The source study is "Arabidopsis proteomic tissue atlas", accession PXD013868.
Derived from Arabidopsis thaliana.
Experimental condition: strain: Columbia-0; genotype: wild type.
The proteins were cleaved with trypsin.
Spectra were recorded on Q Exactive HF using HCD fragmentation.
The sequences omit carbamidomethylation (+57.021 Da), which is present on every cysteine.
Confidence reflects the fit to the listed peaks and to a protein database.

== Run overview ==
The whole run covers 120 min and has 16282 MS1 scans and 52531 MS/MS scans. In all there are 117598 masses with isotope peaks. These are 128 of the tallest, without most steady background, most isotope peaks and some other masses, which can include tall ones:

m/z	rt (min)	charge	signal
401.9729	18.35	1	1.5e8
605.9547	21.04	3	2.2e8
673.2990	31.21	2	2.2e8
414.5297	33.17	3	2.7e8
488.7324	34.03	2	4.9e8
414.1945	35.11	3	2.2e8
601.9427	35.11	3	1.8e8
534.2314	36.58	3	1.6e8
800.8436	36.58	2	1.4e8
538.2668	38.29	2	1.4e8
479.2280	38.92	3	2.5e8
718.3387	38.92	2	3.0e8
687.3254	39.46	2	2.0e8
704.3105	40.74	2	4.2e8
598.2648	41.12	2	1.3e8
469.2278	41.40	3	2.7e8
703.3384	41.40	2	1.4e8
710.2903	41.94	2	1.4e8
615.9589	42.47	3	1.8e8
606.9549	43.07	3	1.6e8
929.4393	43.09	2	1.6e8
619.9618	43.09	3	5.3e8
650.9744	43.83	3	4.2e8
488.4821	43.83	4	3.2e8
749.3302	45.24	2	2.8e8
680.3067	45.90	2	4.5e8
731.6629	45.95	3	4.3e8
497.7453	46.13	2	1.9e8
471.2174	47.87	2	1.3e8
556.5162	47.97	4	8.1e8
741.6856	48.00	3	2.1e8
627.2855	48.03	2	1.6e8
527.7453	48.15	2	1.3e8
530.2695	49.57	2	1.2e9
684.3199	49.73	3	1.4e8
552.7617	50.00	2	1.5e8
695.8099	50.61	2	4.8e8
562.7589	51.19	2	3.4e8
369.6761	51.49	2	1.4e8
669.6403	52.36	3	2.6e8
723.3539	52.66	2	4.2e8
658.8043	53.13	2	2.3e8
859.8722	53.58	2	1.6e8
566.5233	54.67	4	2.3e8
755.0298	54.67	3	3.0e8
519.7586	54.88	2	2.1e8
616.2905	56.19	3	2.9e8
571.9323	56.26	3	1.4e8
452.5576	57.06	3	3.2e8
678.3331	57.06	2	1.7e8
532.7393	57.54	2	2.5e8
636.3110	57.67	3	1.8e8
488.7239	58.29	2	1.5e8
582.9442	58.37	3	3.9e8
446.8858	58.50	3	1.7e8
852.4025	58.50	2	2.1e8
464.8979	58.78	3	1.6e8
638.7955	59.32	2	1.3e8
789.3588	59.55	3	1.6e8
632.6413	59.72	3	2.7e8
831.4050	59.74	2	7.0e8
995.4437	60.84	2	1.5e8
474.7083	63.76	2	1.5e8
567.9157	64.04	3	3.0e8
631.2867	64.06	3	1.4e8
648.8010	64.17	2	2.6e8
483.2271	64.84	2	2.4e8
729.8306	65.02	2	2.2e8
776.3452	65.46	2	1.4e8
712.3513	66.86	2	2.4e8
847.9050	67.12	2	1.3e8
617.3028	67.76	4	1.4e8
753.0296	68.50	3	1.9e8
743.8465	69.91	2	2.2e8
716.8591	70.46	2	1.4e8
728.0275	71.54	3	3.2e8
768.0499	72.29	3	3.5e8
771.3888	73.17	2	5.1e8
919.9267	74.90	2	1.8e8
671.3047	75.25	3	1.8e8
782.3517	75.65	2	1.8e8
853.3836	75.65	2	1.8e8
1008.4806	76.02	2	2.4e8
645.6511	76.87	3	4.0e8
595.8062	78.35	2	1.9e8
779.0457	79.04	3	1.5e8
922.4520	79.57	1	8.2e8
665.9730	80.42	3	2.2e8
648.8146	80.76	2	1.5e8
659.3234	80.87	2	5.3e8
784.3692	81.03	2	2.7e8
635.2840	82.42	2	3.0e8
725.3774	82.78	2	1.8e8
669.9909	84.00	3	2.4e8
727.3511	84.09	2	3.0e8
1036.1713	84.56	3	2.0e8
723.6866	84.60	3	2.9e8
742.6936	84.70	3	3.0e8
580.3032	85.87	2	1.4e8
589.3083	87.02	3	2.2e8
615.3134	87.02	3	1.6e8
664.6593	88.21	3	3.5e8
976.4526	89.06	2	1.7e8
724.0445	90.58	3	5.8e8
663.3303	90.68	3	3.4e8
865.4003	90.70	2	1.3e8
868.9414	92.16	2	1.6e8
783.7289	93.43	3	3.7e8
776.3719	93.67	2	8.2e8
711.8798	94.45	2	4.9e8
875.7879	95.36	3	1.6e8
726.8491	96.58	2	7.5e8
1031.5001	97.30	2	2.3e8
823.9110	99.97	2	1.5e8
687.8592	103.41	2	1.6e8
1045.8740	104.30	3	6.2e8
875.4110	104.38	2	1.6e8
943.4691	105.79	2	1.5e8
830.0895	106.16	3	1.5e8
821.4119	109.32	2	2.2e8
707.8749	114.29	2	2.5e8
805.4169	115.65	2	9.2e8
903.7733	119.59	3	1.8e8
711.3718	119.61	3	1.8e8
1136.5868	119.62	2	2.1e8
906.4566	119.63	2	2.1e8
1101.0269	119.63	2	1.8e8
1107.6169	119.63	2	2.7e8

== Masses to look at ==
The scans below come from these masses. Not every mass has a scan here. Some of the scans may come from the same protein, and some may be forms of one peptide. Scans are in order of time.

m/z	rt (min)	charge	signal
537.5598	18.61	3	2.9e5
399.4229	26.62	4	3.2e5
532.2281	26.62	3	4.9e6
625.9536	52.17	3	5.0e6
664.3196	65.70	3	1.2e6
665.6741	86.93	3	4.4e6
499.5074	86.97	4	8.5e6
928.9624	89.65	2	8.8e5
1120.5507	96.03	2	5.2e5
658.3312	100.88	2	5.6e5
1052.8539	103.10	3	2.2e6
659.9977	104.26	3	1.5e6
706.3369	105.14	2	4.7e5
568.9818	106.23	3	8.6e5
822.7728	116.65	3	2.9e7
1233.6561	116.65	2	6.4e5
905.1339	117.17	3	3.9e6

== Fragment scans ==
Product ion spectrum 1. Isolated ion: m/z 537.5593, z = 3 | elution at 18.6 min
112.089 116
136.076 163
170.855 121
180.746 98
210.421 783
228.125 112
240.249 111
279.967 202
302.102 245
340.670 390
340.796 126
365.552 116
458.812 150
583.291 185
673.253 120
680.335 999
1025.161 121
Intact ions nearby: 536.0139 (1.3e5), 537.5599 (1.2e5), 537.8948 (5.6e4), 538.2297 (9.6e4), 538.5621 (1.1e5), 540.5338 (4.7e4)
ID: YHGHSM(+15.99)SDPGSTYR (tentative)
Protein: Pyruvate dehydrogenase E1 component subunit alpha-2, mitochondrial (IAR4, Q8H1Y0) (or a close relative), if the peptide is right
Ion assignments: 583.291 y5; 680.335 y6; 340.670 y6^2+; 136.076 immonium Y

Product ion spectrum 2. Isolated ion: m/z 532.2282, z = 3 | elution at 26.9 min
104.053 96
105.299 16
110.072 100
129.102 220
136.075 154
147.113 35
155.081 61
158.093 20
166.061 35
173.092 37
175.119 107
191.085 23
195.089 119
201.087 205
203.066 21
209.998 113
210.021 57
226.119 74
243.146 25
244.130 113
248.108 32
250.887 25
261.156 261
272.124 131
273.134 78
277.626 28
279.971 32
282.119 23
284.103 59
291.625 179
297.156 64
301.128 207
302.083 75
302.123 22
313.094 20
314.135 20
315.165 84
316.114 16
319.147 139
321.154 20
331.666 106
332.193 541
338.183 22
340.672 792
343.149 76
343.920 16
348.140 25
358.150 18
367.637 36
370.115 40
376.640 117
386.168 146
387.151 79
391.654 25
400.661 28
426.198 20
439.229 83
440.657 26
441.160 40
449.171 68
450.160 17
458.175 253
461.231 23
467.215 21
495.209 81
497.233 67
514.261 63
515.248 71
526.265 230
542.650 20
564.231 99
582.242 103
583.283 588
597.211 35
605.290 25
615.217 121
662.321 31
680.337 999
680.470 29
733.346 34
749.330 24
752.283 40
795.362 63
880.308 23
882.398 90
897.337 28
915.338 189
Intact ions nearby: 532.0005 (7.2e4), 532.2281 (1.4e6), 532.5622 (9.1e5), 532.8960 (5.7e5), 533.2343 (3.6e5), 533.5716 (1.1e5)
ID: YHGHSMSDPGSTYR (confident)
Protein: Pyruvate dehydrogenase E1 component subunit alpha-2, mitochondrial (IAR4, Q8H1Y0) (or a close relative)
Ion assignments: 175.119 y1; 338.183 y2; 439.229 y3; 526.265 y4; 583.283 y5; 680.337 y6; 340.672 y6^2+; 795.362 y7; 882.398 y8; 301.128 b2; 358.150 b3; 495.209 b4; 248.108 b4^2+; 582.242 b5; 291.625 b5^2+; 400.661 b7^2+; 915.338 b8; 458.175 b8^2+; 158.093 y1-17; 321.154 y2-17; 662.321 y6-18; 331.666 y6-18^2+; 564.231 b5-18; 348.140 b6-18^2+; 391.654 b7-18^2+; 897.337 b8-18; 449.171 b8-18^2+; 273.134 a2; 467.215 a4; 155.081 internal PG; 195.089 internal HG; 203.066 internal SD; 282.119 internal GHS; 104.053 immonium M; 110.072 immonium H; 136.075 immonium Y

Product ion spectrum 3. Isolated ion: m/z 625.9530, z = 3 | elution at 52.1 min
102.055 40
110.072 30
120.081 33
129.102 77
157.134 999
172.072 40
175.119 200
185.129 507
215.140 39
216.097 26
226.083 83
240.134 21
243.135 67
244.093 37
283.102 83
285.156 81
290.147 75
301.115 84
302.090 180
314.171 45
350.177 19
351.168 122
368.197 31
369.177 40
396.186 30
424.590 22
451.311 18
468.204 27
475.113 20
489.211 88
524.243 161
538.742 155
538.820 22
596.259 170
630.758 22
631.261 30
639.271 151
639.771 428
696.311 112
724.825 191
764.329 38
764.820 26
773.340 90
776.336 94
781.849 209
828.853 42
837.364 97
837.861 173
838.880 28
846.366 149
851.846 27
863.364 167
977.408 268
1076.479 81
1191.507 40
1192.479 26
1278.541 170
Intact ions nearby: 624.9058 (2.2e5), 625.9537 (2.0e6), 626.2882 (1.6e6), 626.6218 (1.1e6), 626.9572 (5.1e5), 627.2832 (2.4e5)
ID: ALENGLSDVNSHDAYDR (confident)
Protein: RBR-type E3 ubiquitin transferase (AT9943_LOCUS4682, A0A7G2E2L5)
Ion assignments: 175.119 y1; 290.147 y2; 524.243 y4; 639.271 y5; 776.336 y6; 863.364 y7; 977.408 y8; 489.211 y8^2+; 1076.479 y9; 538.742 y9^2+; 1191.507 y10; 596.259 y10^2+; 1278.541 y11; 639.771 y11^2+; 696.311 y12^2+; 724.825 y13^2+; 781.849 y14^2+; 846.366 y15^2+; 185.129 b2; 314.171 b3; 630.758 y11-18^2+; 631.261 y11-17^2+; 773.340 y14-17^2+; 837.364 y15-18^2+; 837.861 y15-17^2+; 468.204 b5-17; 157.134 a2; 172.072 internal NG; 215.140 internal LE-28; 216.097 internal EN-28; 226.083 internal EN-18; 243.135 internal LE; 244.093 internal EN; 283.102 internal ENG-18; 285.156 internal NGL; 301.115 internal ENG; 102.055 immonium E; 110.072 immonium H

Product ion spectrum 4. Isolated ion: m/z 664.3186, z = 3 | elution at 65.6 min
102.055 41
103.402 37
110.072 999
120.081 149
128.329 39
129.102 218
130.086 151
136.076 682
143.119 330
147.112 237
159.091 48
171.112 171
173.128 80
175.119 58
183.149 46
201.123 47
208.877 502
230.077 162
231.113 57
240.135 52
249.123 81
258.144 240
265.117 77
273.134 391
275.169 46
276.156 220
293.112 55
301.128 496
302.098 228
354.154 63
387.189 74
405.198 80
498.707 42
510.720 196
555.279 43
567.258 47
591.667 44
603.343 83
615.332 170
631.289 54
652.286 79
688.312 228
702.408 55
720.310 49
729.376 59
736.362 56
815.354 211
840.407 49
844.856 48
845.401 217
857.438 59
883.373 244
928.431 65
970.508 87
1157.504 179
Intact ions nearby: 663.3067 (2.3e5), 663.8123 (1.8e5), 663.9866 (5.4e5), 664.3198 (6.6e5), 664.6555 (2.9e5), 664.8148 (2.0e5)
ID: HYAFSNYHIQNPIEEK isolated at M+1 (confident)
Protein: Protein ALWAYS EARLY 3 (ALY3, Q6A332)
Ion assignments: 147.112 y1; 276.156 y2; 405.198 y3; 615.332 y5; 729.376 y6; 857.438 y7; 970.508 y8; 736.362 y12^2+; 301.128 b2; 720.310 b6; 883.373 b7; 510.720 b8^2+; 567.258 b9^2+; 631.289 b10^2+; 688.312 b11^2+; 129.102 y1-18; 130.086 y1-17; 258.144 y2-18; 387.189 y3-18; 840.407 y7-17; 354.154 b3-18; 273.134 a2; 102.055 immonium E; 110.072 immonium H; 120.081 immonium F; 136.076 immonium Y

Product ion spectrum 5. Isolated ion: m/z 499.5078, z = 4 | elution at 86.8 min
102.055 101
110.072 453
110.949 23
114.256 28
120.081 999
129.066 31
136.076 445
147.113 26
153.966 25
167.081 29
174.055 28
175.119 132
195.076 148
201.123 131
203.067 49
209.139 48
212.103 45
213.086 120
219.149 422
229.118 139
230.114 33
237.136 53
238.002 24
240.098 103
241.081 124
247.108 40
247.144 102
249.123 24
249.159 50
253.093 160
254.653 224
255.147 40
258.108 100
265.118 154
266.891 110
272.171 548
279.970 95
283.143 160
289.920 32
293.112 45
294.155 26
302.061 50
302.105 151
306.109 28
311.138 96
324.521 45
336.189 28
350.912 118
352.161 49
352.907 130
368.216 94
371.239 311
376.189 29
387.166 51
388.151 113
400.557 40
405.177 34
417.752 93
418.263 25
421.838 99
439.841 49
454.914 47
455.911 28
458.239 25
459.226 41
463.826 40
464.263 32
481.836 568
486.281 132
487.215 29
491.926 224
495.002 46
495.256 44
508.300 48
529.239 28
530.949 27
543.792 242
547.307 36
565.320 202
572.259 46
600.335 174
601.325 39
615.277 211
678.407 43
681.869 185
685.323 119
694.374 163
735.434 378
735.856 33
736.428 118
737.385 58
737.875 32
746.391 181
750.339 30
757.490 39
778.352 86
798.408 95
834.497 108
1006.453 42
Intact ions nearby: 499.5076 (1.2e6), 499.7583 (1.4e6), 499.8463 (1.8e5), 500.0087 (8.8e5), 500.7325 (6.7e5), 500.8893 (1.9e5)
ID: QEFVEYLDHVGLGHVPR (confident)
Protein: Protein ALWAYS EARLY 3 (ALY3, Q6A332)
Ion assignments: 175.119 y1; 272.171 y2; 371.239 y3; 508.300 y4; 254.653 y4^2+; 565.320 y5; 678.407 y6; 735.434 y7; 368.216 y7^2+; 834.497 y8; 417.752 y8^2+; 486.281 y9^2+; 324.521 y9^3+; 543.792 y10^2+; 600.335 y11^2+; 400.557 y11^3+; 681.869 y12^2+; 454.914 y12^3+; 746.391 y13^2+; 530.949 y14^3+; 258.108 b2; 405.177 b3; 255.147 y2-17; 737.385 y13-18^2+; 737.875 y13-17^2+; 240.098 b2-18; 241.081 b2-17; 387.166 b3-18; 388.151 b3-17; 487.215 b4-17; 615.277 b5-18; 778.352 b6-18; 1006.453 b8-18; 572.259 b9-18^2+; 735.856 b13-17^2+; 230.114 a2; 495.002 parent-18^4+; 495.256 parent-17^4+; 201.123 internal VE-28; 209.139 internal HV-28; 219.149 internal FV-28; 229.118 internal VE; 237.136 internal HV; 247.144 internal FV; 253.093 internal DH; 265.118 internal EY-28; 293.112 internal EY; 294.155 internal HVG; 352.161 internal DHV; 376.189 internal EFV; 529.239 internal YLDH; 102.055 immonium E; 110.072 immonium H; 120.081 immonium F; 136.076 immonium Y

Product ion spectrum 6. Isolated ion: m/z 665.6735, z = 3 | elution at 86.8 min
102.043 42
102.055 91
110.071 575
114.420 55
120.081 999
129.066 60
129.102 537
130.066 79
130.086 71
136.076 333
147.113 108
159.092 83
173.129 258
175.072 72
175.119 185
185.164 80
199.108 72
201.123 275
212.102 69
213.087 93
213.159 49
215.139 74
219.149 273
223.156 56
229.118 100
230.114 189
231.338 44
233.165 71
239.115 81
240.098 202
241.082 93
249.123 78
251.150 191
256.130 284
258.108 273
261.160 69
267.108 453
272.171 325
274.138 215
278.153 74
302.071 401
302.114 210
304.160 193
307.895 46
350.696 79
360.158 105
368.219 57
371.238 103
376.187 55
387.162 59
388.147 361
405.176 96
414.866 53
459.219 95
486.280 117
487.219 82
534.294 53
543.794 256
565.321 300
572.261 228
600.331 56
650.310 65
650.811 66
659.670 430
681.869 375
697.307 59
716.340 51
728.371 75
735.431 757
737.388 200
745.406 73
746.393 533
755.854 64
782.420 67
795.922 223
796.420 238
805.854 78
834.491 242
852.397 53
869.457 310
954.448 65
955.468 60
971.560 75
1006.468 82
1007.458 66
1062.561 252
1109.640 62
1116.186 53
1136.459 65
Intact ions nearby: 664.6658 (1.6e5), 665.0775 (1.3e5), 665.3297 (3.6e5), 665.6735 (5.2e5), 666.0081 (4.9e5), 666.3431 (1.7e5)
Same neutral mass as scan 5, in a different charge state and at about the same time. Recurring here: that scan's y7, y7^2+, y8, y9^2+, y10^2+, y11^2+, y12^2+ and y13^2+.
ID: QEFVEYLDHVGLGHVPR (confident)
Protein: Protein ALWAYS EARLY 3 (ALY3, Q6A332)
Ion assignments: 175.119 y1; 272.171 y2; 371.238 y3; 565.321 y5; 735.431 y7; 368.219 y7^2+; 834.491 y8; 971.560 y9; 486.280 y9^2+; 543.794 y10^2+; 600.331 y11^2+; 681.869 y12^2+; 746.393 y13^2+; 795.922 y14^2+; 869.457 y15^2+; 258.108 b2; 405.176 b3; 737.388 y13-18^2+; 240.098 b2-18; 241.082 b2-17; 387.162 b3-18; 388.147 b3-17; 487.219 b4-17; 572.261 b9-18^2+; 650.310 b11-18^2+; 230.114 a2; 659.670 parent-18^3+; 201.123 internal VE-28; 229.118 internal VE; 376.187 internal EFV; 102.055 immonium E; 110.071 immonium H; 120.081 immonium F; 136.076 immonium Y; 650.811 b11-18^2+ iso1; 796.420 y14^2+ iso1

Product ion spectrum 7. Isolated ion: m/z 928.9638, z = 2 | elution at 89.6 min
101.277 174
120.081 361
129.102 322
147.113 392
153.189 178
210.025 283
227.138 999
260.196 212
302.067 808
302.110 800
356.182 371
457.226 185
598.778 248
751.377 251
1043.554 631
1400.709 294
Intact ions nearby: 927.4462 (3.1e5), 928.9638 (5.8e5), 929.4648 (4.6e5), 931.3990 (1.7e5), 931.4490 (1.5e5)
ID: (+42.01)-AIETEDIKYEESFIK (fairly confident)
Protein: Serine aminopeptidase S33 domain-containing protein (At2g39410, A0A178VVQ7)
Ion assignments: 147.113 y1; 260.196 y2; 1043.554 y8; 1400.709 y11; 751.377 y12^2+; 227.138 b2; 356.182 b3; 457.226 b4; 129.102 y1-18; 120.081 immonium F

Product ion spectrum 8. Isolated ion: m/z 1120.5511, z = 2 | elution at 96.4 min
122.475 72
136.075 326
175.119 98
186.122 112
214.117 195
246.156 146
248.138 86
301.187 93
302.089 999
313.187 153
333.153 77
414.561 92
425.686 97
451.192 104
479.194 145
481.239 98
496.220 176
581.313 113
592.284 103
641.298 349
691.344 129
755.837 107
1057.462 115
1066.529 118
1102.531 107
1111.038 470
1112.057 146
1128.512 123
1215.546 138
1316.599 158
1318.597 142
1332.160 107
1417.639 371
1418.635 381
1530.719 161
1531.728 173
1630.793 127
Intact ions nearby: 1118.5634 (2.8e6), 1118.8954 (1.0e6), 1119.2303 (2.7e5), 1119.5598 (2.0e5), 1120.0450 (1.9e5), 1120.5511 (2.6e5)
ID: unidentified

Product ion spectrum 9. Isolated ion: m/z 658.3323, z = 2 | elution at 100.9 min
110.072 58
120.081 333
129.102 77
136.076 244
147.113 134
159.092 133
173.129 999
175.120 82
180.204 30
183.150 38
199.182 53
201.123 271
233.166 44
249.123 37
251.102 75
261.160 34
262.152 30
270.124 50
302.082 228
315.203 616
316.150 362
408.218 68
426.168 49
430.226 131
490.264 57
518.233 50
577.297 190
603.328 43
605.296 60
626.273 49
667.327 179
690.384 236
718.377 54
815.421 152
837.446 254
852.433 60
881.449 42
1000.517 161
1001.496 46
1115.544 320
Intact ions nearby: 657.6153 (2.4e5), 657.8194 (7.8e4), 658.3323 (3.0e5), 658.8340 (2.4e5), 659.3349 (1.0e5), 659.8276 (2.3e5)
ID: SLDYFLFDPAK (confident)
Protein: Cysteine-rich receptor-like protein kinase 34 (CRK34, Q9LDQ3) (or a close relative)
Ion assignments: 147.113 y1; 315.203 y3; 430.226 y4; 577.297 y5; 690.384 y6; 837.446 y7; 1000.517 y8; 1115.544 y9; 201.123 b2; 316.150 b3; 626.273 b5; 129.102 y1-18; 173.129 a2; 233.166 internal FL-28; 261.160 internal FL; 426.168 internal DYF; 120.081 immonium F; 136.076 immonium Y

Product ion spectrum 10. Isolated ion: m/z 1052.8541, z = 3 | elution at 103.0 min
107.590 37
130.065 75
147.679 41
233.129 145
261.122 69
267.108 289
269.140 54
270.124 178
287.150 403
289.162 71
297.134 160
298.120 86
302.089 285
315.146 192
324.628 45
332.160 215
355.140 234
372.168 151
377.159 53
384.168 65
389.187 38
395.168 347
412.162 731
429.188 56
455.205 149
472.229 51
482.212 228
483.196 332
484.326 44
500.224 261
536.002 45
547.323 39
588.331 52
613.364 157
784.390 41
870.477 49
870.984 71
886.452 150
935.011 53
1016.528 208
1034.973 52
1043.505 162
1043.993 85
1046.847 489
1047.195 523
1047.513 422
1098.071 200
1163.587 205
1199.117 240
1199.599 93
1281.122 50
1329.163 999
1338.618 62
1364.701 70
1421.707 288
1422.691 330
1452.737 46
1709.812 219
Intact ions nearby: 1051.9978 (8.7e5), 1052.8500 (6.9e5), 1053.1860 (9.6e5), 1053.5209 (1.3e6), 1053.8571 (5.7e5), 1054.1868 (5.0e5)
ID: QWGGAPYAMYYESITGRPIISSDEIVPR (fairly confident)
Protein: Nuclear pore complex protein NUP160 (NUP160, Q9C811)
Ion assignments: 484.326 y4; 613.364 y5; 870.477 y16^2+; 935.011 y17^2+; 1016.528 y18^2+; 1098.071 y19^2+; 1163.587 y20^2+; 1199.117 y21^2+; 1329.163 y23^2+; 1364.701 y24^2+; 1421.707 y26^2+; 315.146 b2; 372.168 b3; 429.188 b4; 500.224 b5; 297.134 b2-18; 298.120 b2-17; 355.140 b3-17; 412.162 b4-17; 482.212 b5-18; 483.196 b5-17; 287.150 a2; 472.229 a5; 1046.847 parent-18^3+; 1047.195 parent-17^3+; 233.129 internal PY-28; 261.122 internal PY; 332.160 internal APY; 870.984 y16^2+ iso1

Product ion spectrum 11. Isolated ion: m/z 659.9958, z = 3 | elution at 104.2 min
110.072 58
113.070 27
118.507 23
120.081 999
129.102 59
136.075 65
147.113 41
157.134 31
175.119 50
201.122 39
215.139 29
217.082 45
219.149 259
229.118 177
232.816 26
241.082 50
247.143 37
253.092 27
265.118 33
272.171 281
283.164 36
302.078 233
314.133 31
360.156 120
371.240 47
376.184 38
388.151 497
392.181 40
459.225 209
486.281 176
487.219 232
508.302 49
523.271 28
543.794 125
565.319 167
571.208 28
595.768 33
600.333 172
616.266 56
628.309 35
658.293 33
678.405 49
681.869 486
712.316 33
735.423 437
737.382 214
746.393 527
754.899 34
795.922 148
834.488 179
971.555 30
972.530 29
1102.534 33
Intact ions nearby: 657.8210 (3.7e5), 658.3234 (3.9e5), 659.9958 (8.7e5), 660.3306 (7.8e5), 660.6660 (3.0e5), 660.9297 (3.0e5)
Against scan 6, the neutral mass is about 17.03 Da lighter. Recurring here: scan 6's y8, y9, y9^2+, y10^2+, y11^2+, y12^2+, y13^2+ and y14^2+. Shifted by that mass: scan 6's b2 to 241.082, b3 to 388.151.
ID: (-17.03)-QEFVEYLDHVGLGHVPR (confident)
Protein: Protein ALWAYS EARLY 3 (ALY3, Q6A332)
Ion assignments: 175.119 y1; 272.171 y2; 371.240 y3; 508.302 y4; 565.319 y5; 283.164 y5^2+; 678.405 y6; 735.423 y7; 834.488 y8; 971.555 y9; 486.281 y9^2+; 543.794 y10^2+; 600.333 y11^2+; 681.869 y12^2+; 746.393 y13^2+; 795.922 y14^2+; 241.082 b2; 388.151 b3; 487.219 b4; 616.266 b5; 737.382 y13-18^2+; 360.156 a3; 459.225 a4; 201.122 internal VE-28; 219.149 internal FV-28; 229.118 internal VE; 247.143 internal FV; 253.092 internal DH; 376.184 internal EFV; 392.181 internal VEY; 110.072 immonium H; 120.081 immonium F; 136.075 immonium Y

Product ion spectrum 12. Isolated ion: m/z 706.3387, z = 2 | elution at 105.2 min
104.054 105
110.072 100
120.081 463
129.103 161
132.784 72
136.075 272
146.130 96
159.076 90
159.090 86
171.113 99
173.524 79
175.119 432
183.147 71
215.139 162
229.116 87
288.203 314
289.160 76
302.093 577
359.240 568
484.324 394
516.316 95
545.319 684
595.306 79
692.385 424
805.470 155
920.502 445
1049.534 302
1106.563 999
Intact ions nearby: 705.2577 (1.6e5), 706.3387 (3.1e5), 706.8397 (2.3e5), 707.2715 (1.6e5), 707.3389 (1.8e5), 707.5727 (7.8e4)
ID: SSMGEDLFWALR (tentative); else ASM(+15.99)GEDLFWAIR (doubtful)
Ion assignments for the leading candidate: 175.119 y1; 288.203 y2; 359.240 y3; 545.319 y4; 692.385 y5; 805.470 y6; 920.502 y7; 1049.534 y8; 1106.563 y9; 229.116 internal DL; 104.054 immonium M; 120.081 immonium F; 159.090 immonium W

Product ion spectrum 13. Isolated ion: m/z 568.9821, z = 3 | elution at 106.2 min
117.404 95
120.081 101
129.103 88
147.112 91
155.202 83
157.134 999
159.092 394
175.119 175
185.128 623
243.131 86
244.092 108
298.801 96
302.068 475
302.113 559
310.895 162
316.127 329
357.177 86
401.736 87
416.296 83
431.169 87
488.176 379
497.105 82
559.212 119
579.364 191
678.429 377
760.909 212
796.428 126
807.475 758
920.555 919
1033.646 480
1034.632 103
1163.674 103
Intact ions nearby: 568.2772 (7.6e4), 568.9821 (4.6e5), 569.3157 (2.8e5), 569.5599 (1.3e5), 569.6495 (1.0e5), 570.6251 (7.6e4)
ID: LAGDWEILEVYLKR (confident)
Protein: Nuclear pore complex protein NUP160 (NUP160, Q9C811)
Ion assignments: 175.119 y1; 416.296 y3; 579.364 y4; 678.429 y5; 807.475 y6; 920.555 y7; 1033.646 y8; 760.909 y12^2+; 796.428 y13^2+; 185.128 b2; 357.177 b4; 157.134 a2; 244.092 internal AGD; 302.113 internal DW; 316.127 internal WE; 488.176 internal GDWE; 159.092 immonium W

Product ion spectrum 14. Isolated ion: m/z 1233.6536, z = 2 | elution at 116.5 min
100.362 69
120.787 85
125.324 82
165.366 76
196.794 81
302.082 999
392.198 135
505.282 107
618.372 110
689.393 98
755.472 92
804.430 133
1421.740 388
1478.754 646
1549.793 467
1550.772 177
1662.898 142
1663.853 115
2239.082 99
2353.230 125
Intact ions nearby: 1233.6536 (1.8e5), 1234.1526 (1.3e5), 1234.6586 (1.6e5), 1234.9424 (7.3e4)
ID: VAEPFFLLAGPNVIESEEHVLR (tentative)
Protein: 2-dehydro-3-deoxyphosphooctonate aldolase 2 (KDSA2, Q6NQL4), if the peptide is right
Ion assignments: 1421.740 y12; 1478.754 y13; 1549.793 y14; 1662.898 y15; 804.430 b7; 392.198 internal PFF; 505.282 internal PFFL

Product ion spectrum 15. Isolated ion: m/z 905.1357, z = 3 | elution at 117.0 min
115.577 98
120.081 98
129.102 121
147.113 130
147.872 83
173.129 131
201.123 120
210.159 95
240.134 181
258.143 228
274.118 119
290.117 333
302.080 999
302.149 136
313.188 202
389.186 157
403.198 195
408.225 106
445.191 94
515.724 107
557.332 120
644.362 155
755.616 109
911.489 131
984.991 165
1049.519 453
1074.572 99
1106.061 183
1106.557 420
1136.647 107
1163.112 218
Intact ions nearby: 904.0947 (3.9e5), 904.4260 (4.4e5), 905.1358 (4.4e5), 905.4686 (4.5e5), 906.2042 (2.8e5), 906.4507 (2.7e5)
ID: VTGMLLEM(+15.99)DQTEVLHLLESPEALK isolated at M+1 (leaning); else VTGMLLEMDQAKILHLM(+15.99)ESPEALK (doubtful); else VTGMLLEM(+15.99)DQAKILHLMESPEALK (doubtful)
Protein: Polyadenylate-binding protein 2 (PAB2, P42731) (or a close relative), if the peptide is right
Ion assignments for the leading candidate: 147.113 y1; 557.332 y5; 644.362 y6; 1136.647 y10; 911.489 y16^2+; 984.991 y17^2+; 1049.519 y18^2+; 1106.061 y19^2+; 201.123 b2; 258.143 b3; 389.186 b4; 129.102 y1-18; 240.134 b3-18; 173.129 a2; 290.117 internal TGM; 403.198 internal TGML; 1106.557 y19^2+ iso1

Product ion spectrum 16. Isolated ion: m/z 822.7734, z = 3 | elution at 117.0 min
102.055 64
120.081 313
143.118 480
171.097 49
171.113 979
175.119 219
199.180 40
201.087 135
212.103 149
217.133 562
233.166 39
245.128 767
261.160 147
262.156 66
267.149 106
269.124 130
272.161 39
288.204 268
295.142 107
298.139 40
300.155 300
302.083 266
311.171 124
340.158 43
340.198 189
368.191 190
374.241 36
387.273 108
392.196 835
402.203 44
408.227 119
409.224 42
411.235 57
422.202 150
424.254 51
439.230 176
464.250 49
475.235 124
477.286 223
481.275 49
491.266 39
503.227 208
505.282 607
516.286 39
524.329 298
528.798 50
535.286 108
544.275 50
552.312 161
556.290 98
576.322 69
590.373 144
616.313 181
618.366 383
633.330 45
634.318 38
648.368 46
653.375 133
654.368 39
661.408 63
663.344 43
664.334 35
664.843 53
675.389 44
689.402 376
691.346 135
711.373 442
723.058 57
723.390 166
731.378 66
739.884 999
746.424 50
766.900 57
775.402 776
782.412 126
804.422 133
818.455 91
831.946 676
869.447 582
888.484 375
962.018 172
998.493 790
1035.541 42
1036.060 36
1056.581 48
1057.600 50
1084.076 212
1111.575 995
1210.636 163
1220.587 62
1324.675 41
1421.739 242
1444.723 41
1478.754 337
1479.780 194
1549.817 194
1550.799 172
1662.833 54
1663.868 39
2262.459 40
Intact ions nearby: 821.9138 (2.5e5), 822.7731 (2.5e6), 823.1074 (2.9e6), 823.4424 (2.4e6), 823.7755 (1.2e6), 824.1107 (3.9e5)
ID: VAEPFFLLAGPNVIESEEHVLR (confident)
Protein: 2-dehydro-3-deoxyphosphooctonate aldolase 2 (KDSA2, Q6NQL4)
Ion assignments: 175.119 y1; 288.204 y2; 387.273 y3; 524.329 y4; 653.375 y5; 782.412 y6; 869.447 y7; 998.493 y8; 1111.575 y9; 556.290 y9^2+; 1210.636 y10; 1324.675 y11; 1421.739 y12; 711.373 y12^2+; 1478.754 y13; 739.884 y13^2+; 1549.817 y14; 775.402 y14^2+; 831.946 y15^2+; 888.484 y16^2+; 962.018 y17^2+; 1035.541 y18^2+; 1084.076 y19^2+; 723.058 y19^3+; 171.113 b2; 300.155 b3; 544.275 b5; 691.346 b6; 804.422 b7; 731.378 y13-17^2+; 766.900 y14-17^2+; 143.118 a2; 272.161 a3; 201.087 internal AE; 212.103 internal PN; 217.133 internal PF-28; 233.166 internal FL-28; 245.128 internal PF; 261.160 internal FL; 267.149 internal FF-28; 269.124 internal GPN; 295.142 internal FF; 298.139 internal AEP; 311.171 internal PNV; 368.191 internal GPNV; 374.241 internal FLL; 392.196 internal PFF; 408.227 internal FFL; 424.254 internal PNVI; 505.282 internal PFFL; 618.366 internal PFFLL; 689.402 internal PFFLLA; 102.055 immonium E; 120.081 immonium F

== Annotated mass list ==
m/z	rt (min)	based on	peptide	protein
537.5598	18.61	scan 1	YHGHSM(+15.99)SDPGSTYR (uncertain)	IAR4 (or a close relative), if the peptide is right
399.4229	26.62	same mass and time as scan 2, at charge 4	YHGHSMSDPGSTYR	IAR4 (or a close relative)
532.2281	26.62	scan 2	YHGHSMSDPGSTYR	IAR4 (or a close relative)
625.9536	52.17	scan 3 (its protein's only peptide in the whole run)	ALENGLSDVNSHDAYDR	RBR-type E3 ubiquitin transferase (A0A7G2E2L5) (rests on one peptide)
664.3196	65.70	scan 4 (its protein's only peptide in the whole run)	HYAFSNYHIQNPIEEK isolated at M+1	ALY3 (rests on one peptide)
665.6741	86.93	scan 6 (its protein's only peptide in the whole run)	QEFVEYLDHVGLGHVPR	ALY3 (rests on one peptide)
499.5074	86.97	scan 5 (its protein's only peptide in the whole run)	QEFVEYLDHVGLGHVPR	ALY3 (rests on one peptide)
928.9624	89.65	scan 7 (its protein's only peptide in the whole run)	(+42.01)-AIETEDIKYEESFIK	Serine aminopeptidase S33 domain-containing protein (A0A178VVQ7) (rests on one peptide)
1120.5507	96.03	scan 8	no label	-
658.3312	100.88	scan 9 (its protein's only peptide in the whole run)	SLDYFLFDPAK	CRK34 (or a close relative) (rests on one peptide)
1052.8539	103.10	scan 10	QWGGAPYAMYYESITGRPIISSDEIVPR	NUP160
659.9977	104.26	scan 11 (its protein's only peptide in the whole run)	(-17.03)-QEFVEYLDHVGLGHVPR	ALY3 (rests on one peptide)
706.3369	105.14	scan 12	SSMGEDLFWALR (uncertain)	-
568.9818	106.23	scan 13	LAGDWEILEVYLKR	NUP160
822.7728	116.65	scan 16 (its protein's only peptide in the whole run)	VAEPFFLLAGPNVIESEEHVLR	KDSA2 (rests on one peptide)
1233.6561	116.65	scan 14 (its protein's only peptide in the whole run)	VAEPFFLLAGPNVIESEEHVLR (uncertain)	KDSA2, if the peptide is right (rests on one peptide)
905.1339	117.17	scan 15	VTGMLLEM(+15.99)DQTEVLHLLESPEALK isolated at M+1 (uncertain)	PAB2 (or a close relative), if the peptide is right

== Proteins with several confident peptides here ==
- Scans 4, 5, 6 and 11: 2 peptides of Protein ALWAYS EARLY 3 (ALY3, Q6A332). These scans cover residues 620-636 and 761-776 of its 1132 residues.
- Scans 10 and 13: 2 peptides of Nuclear pore complex protein NUP160 (NUP160, Q9C811). These scans cover residues 569-596 and 1329-1342 of its 1495 residues.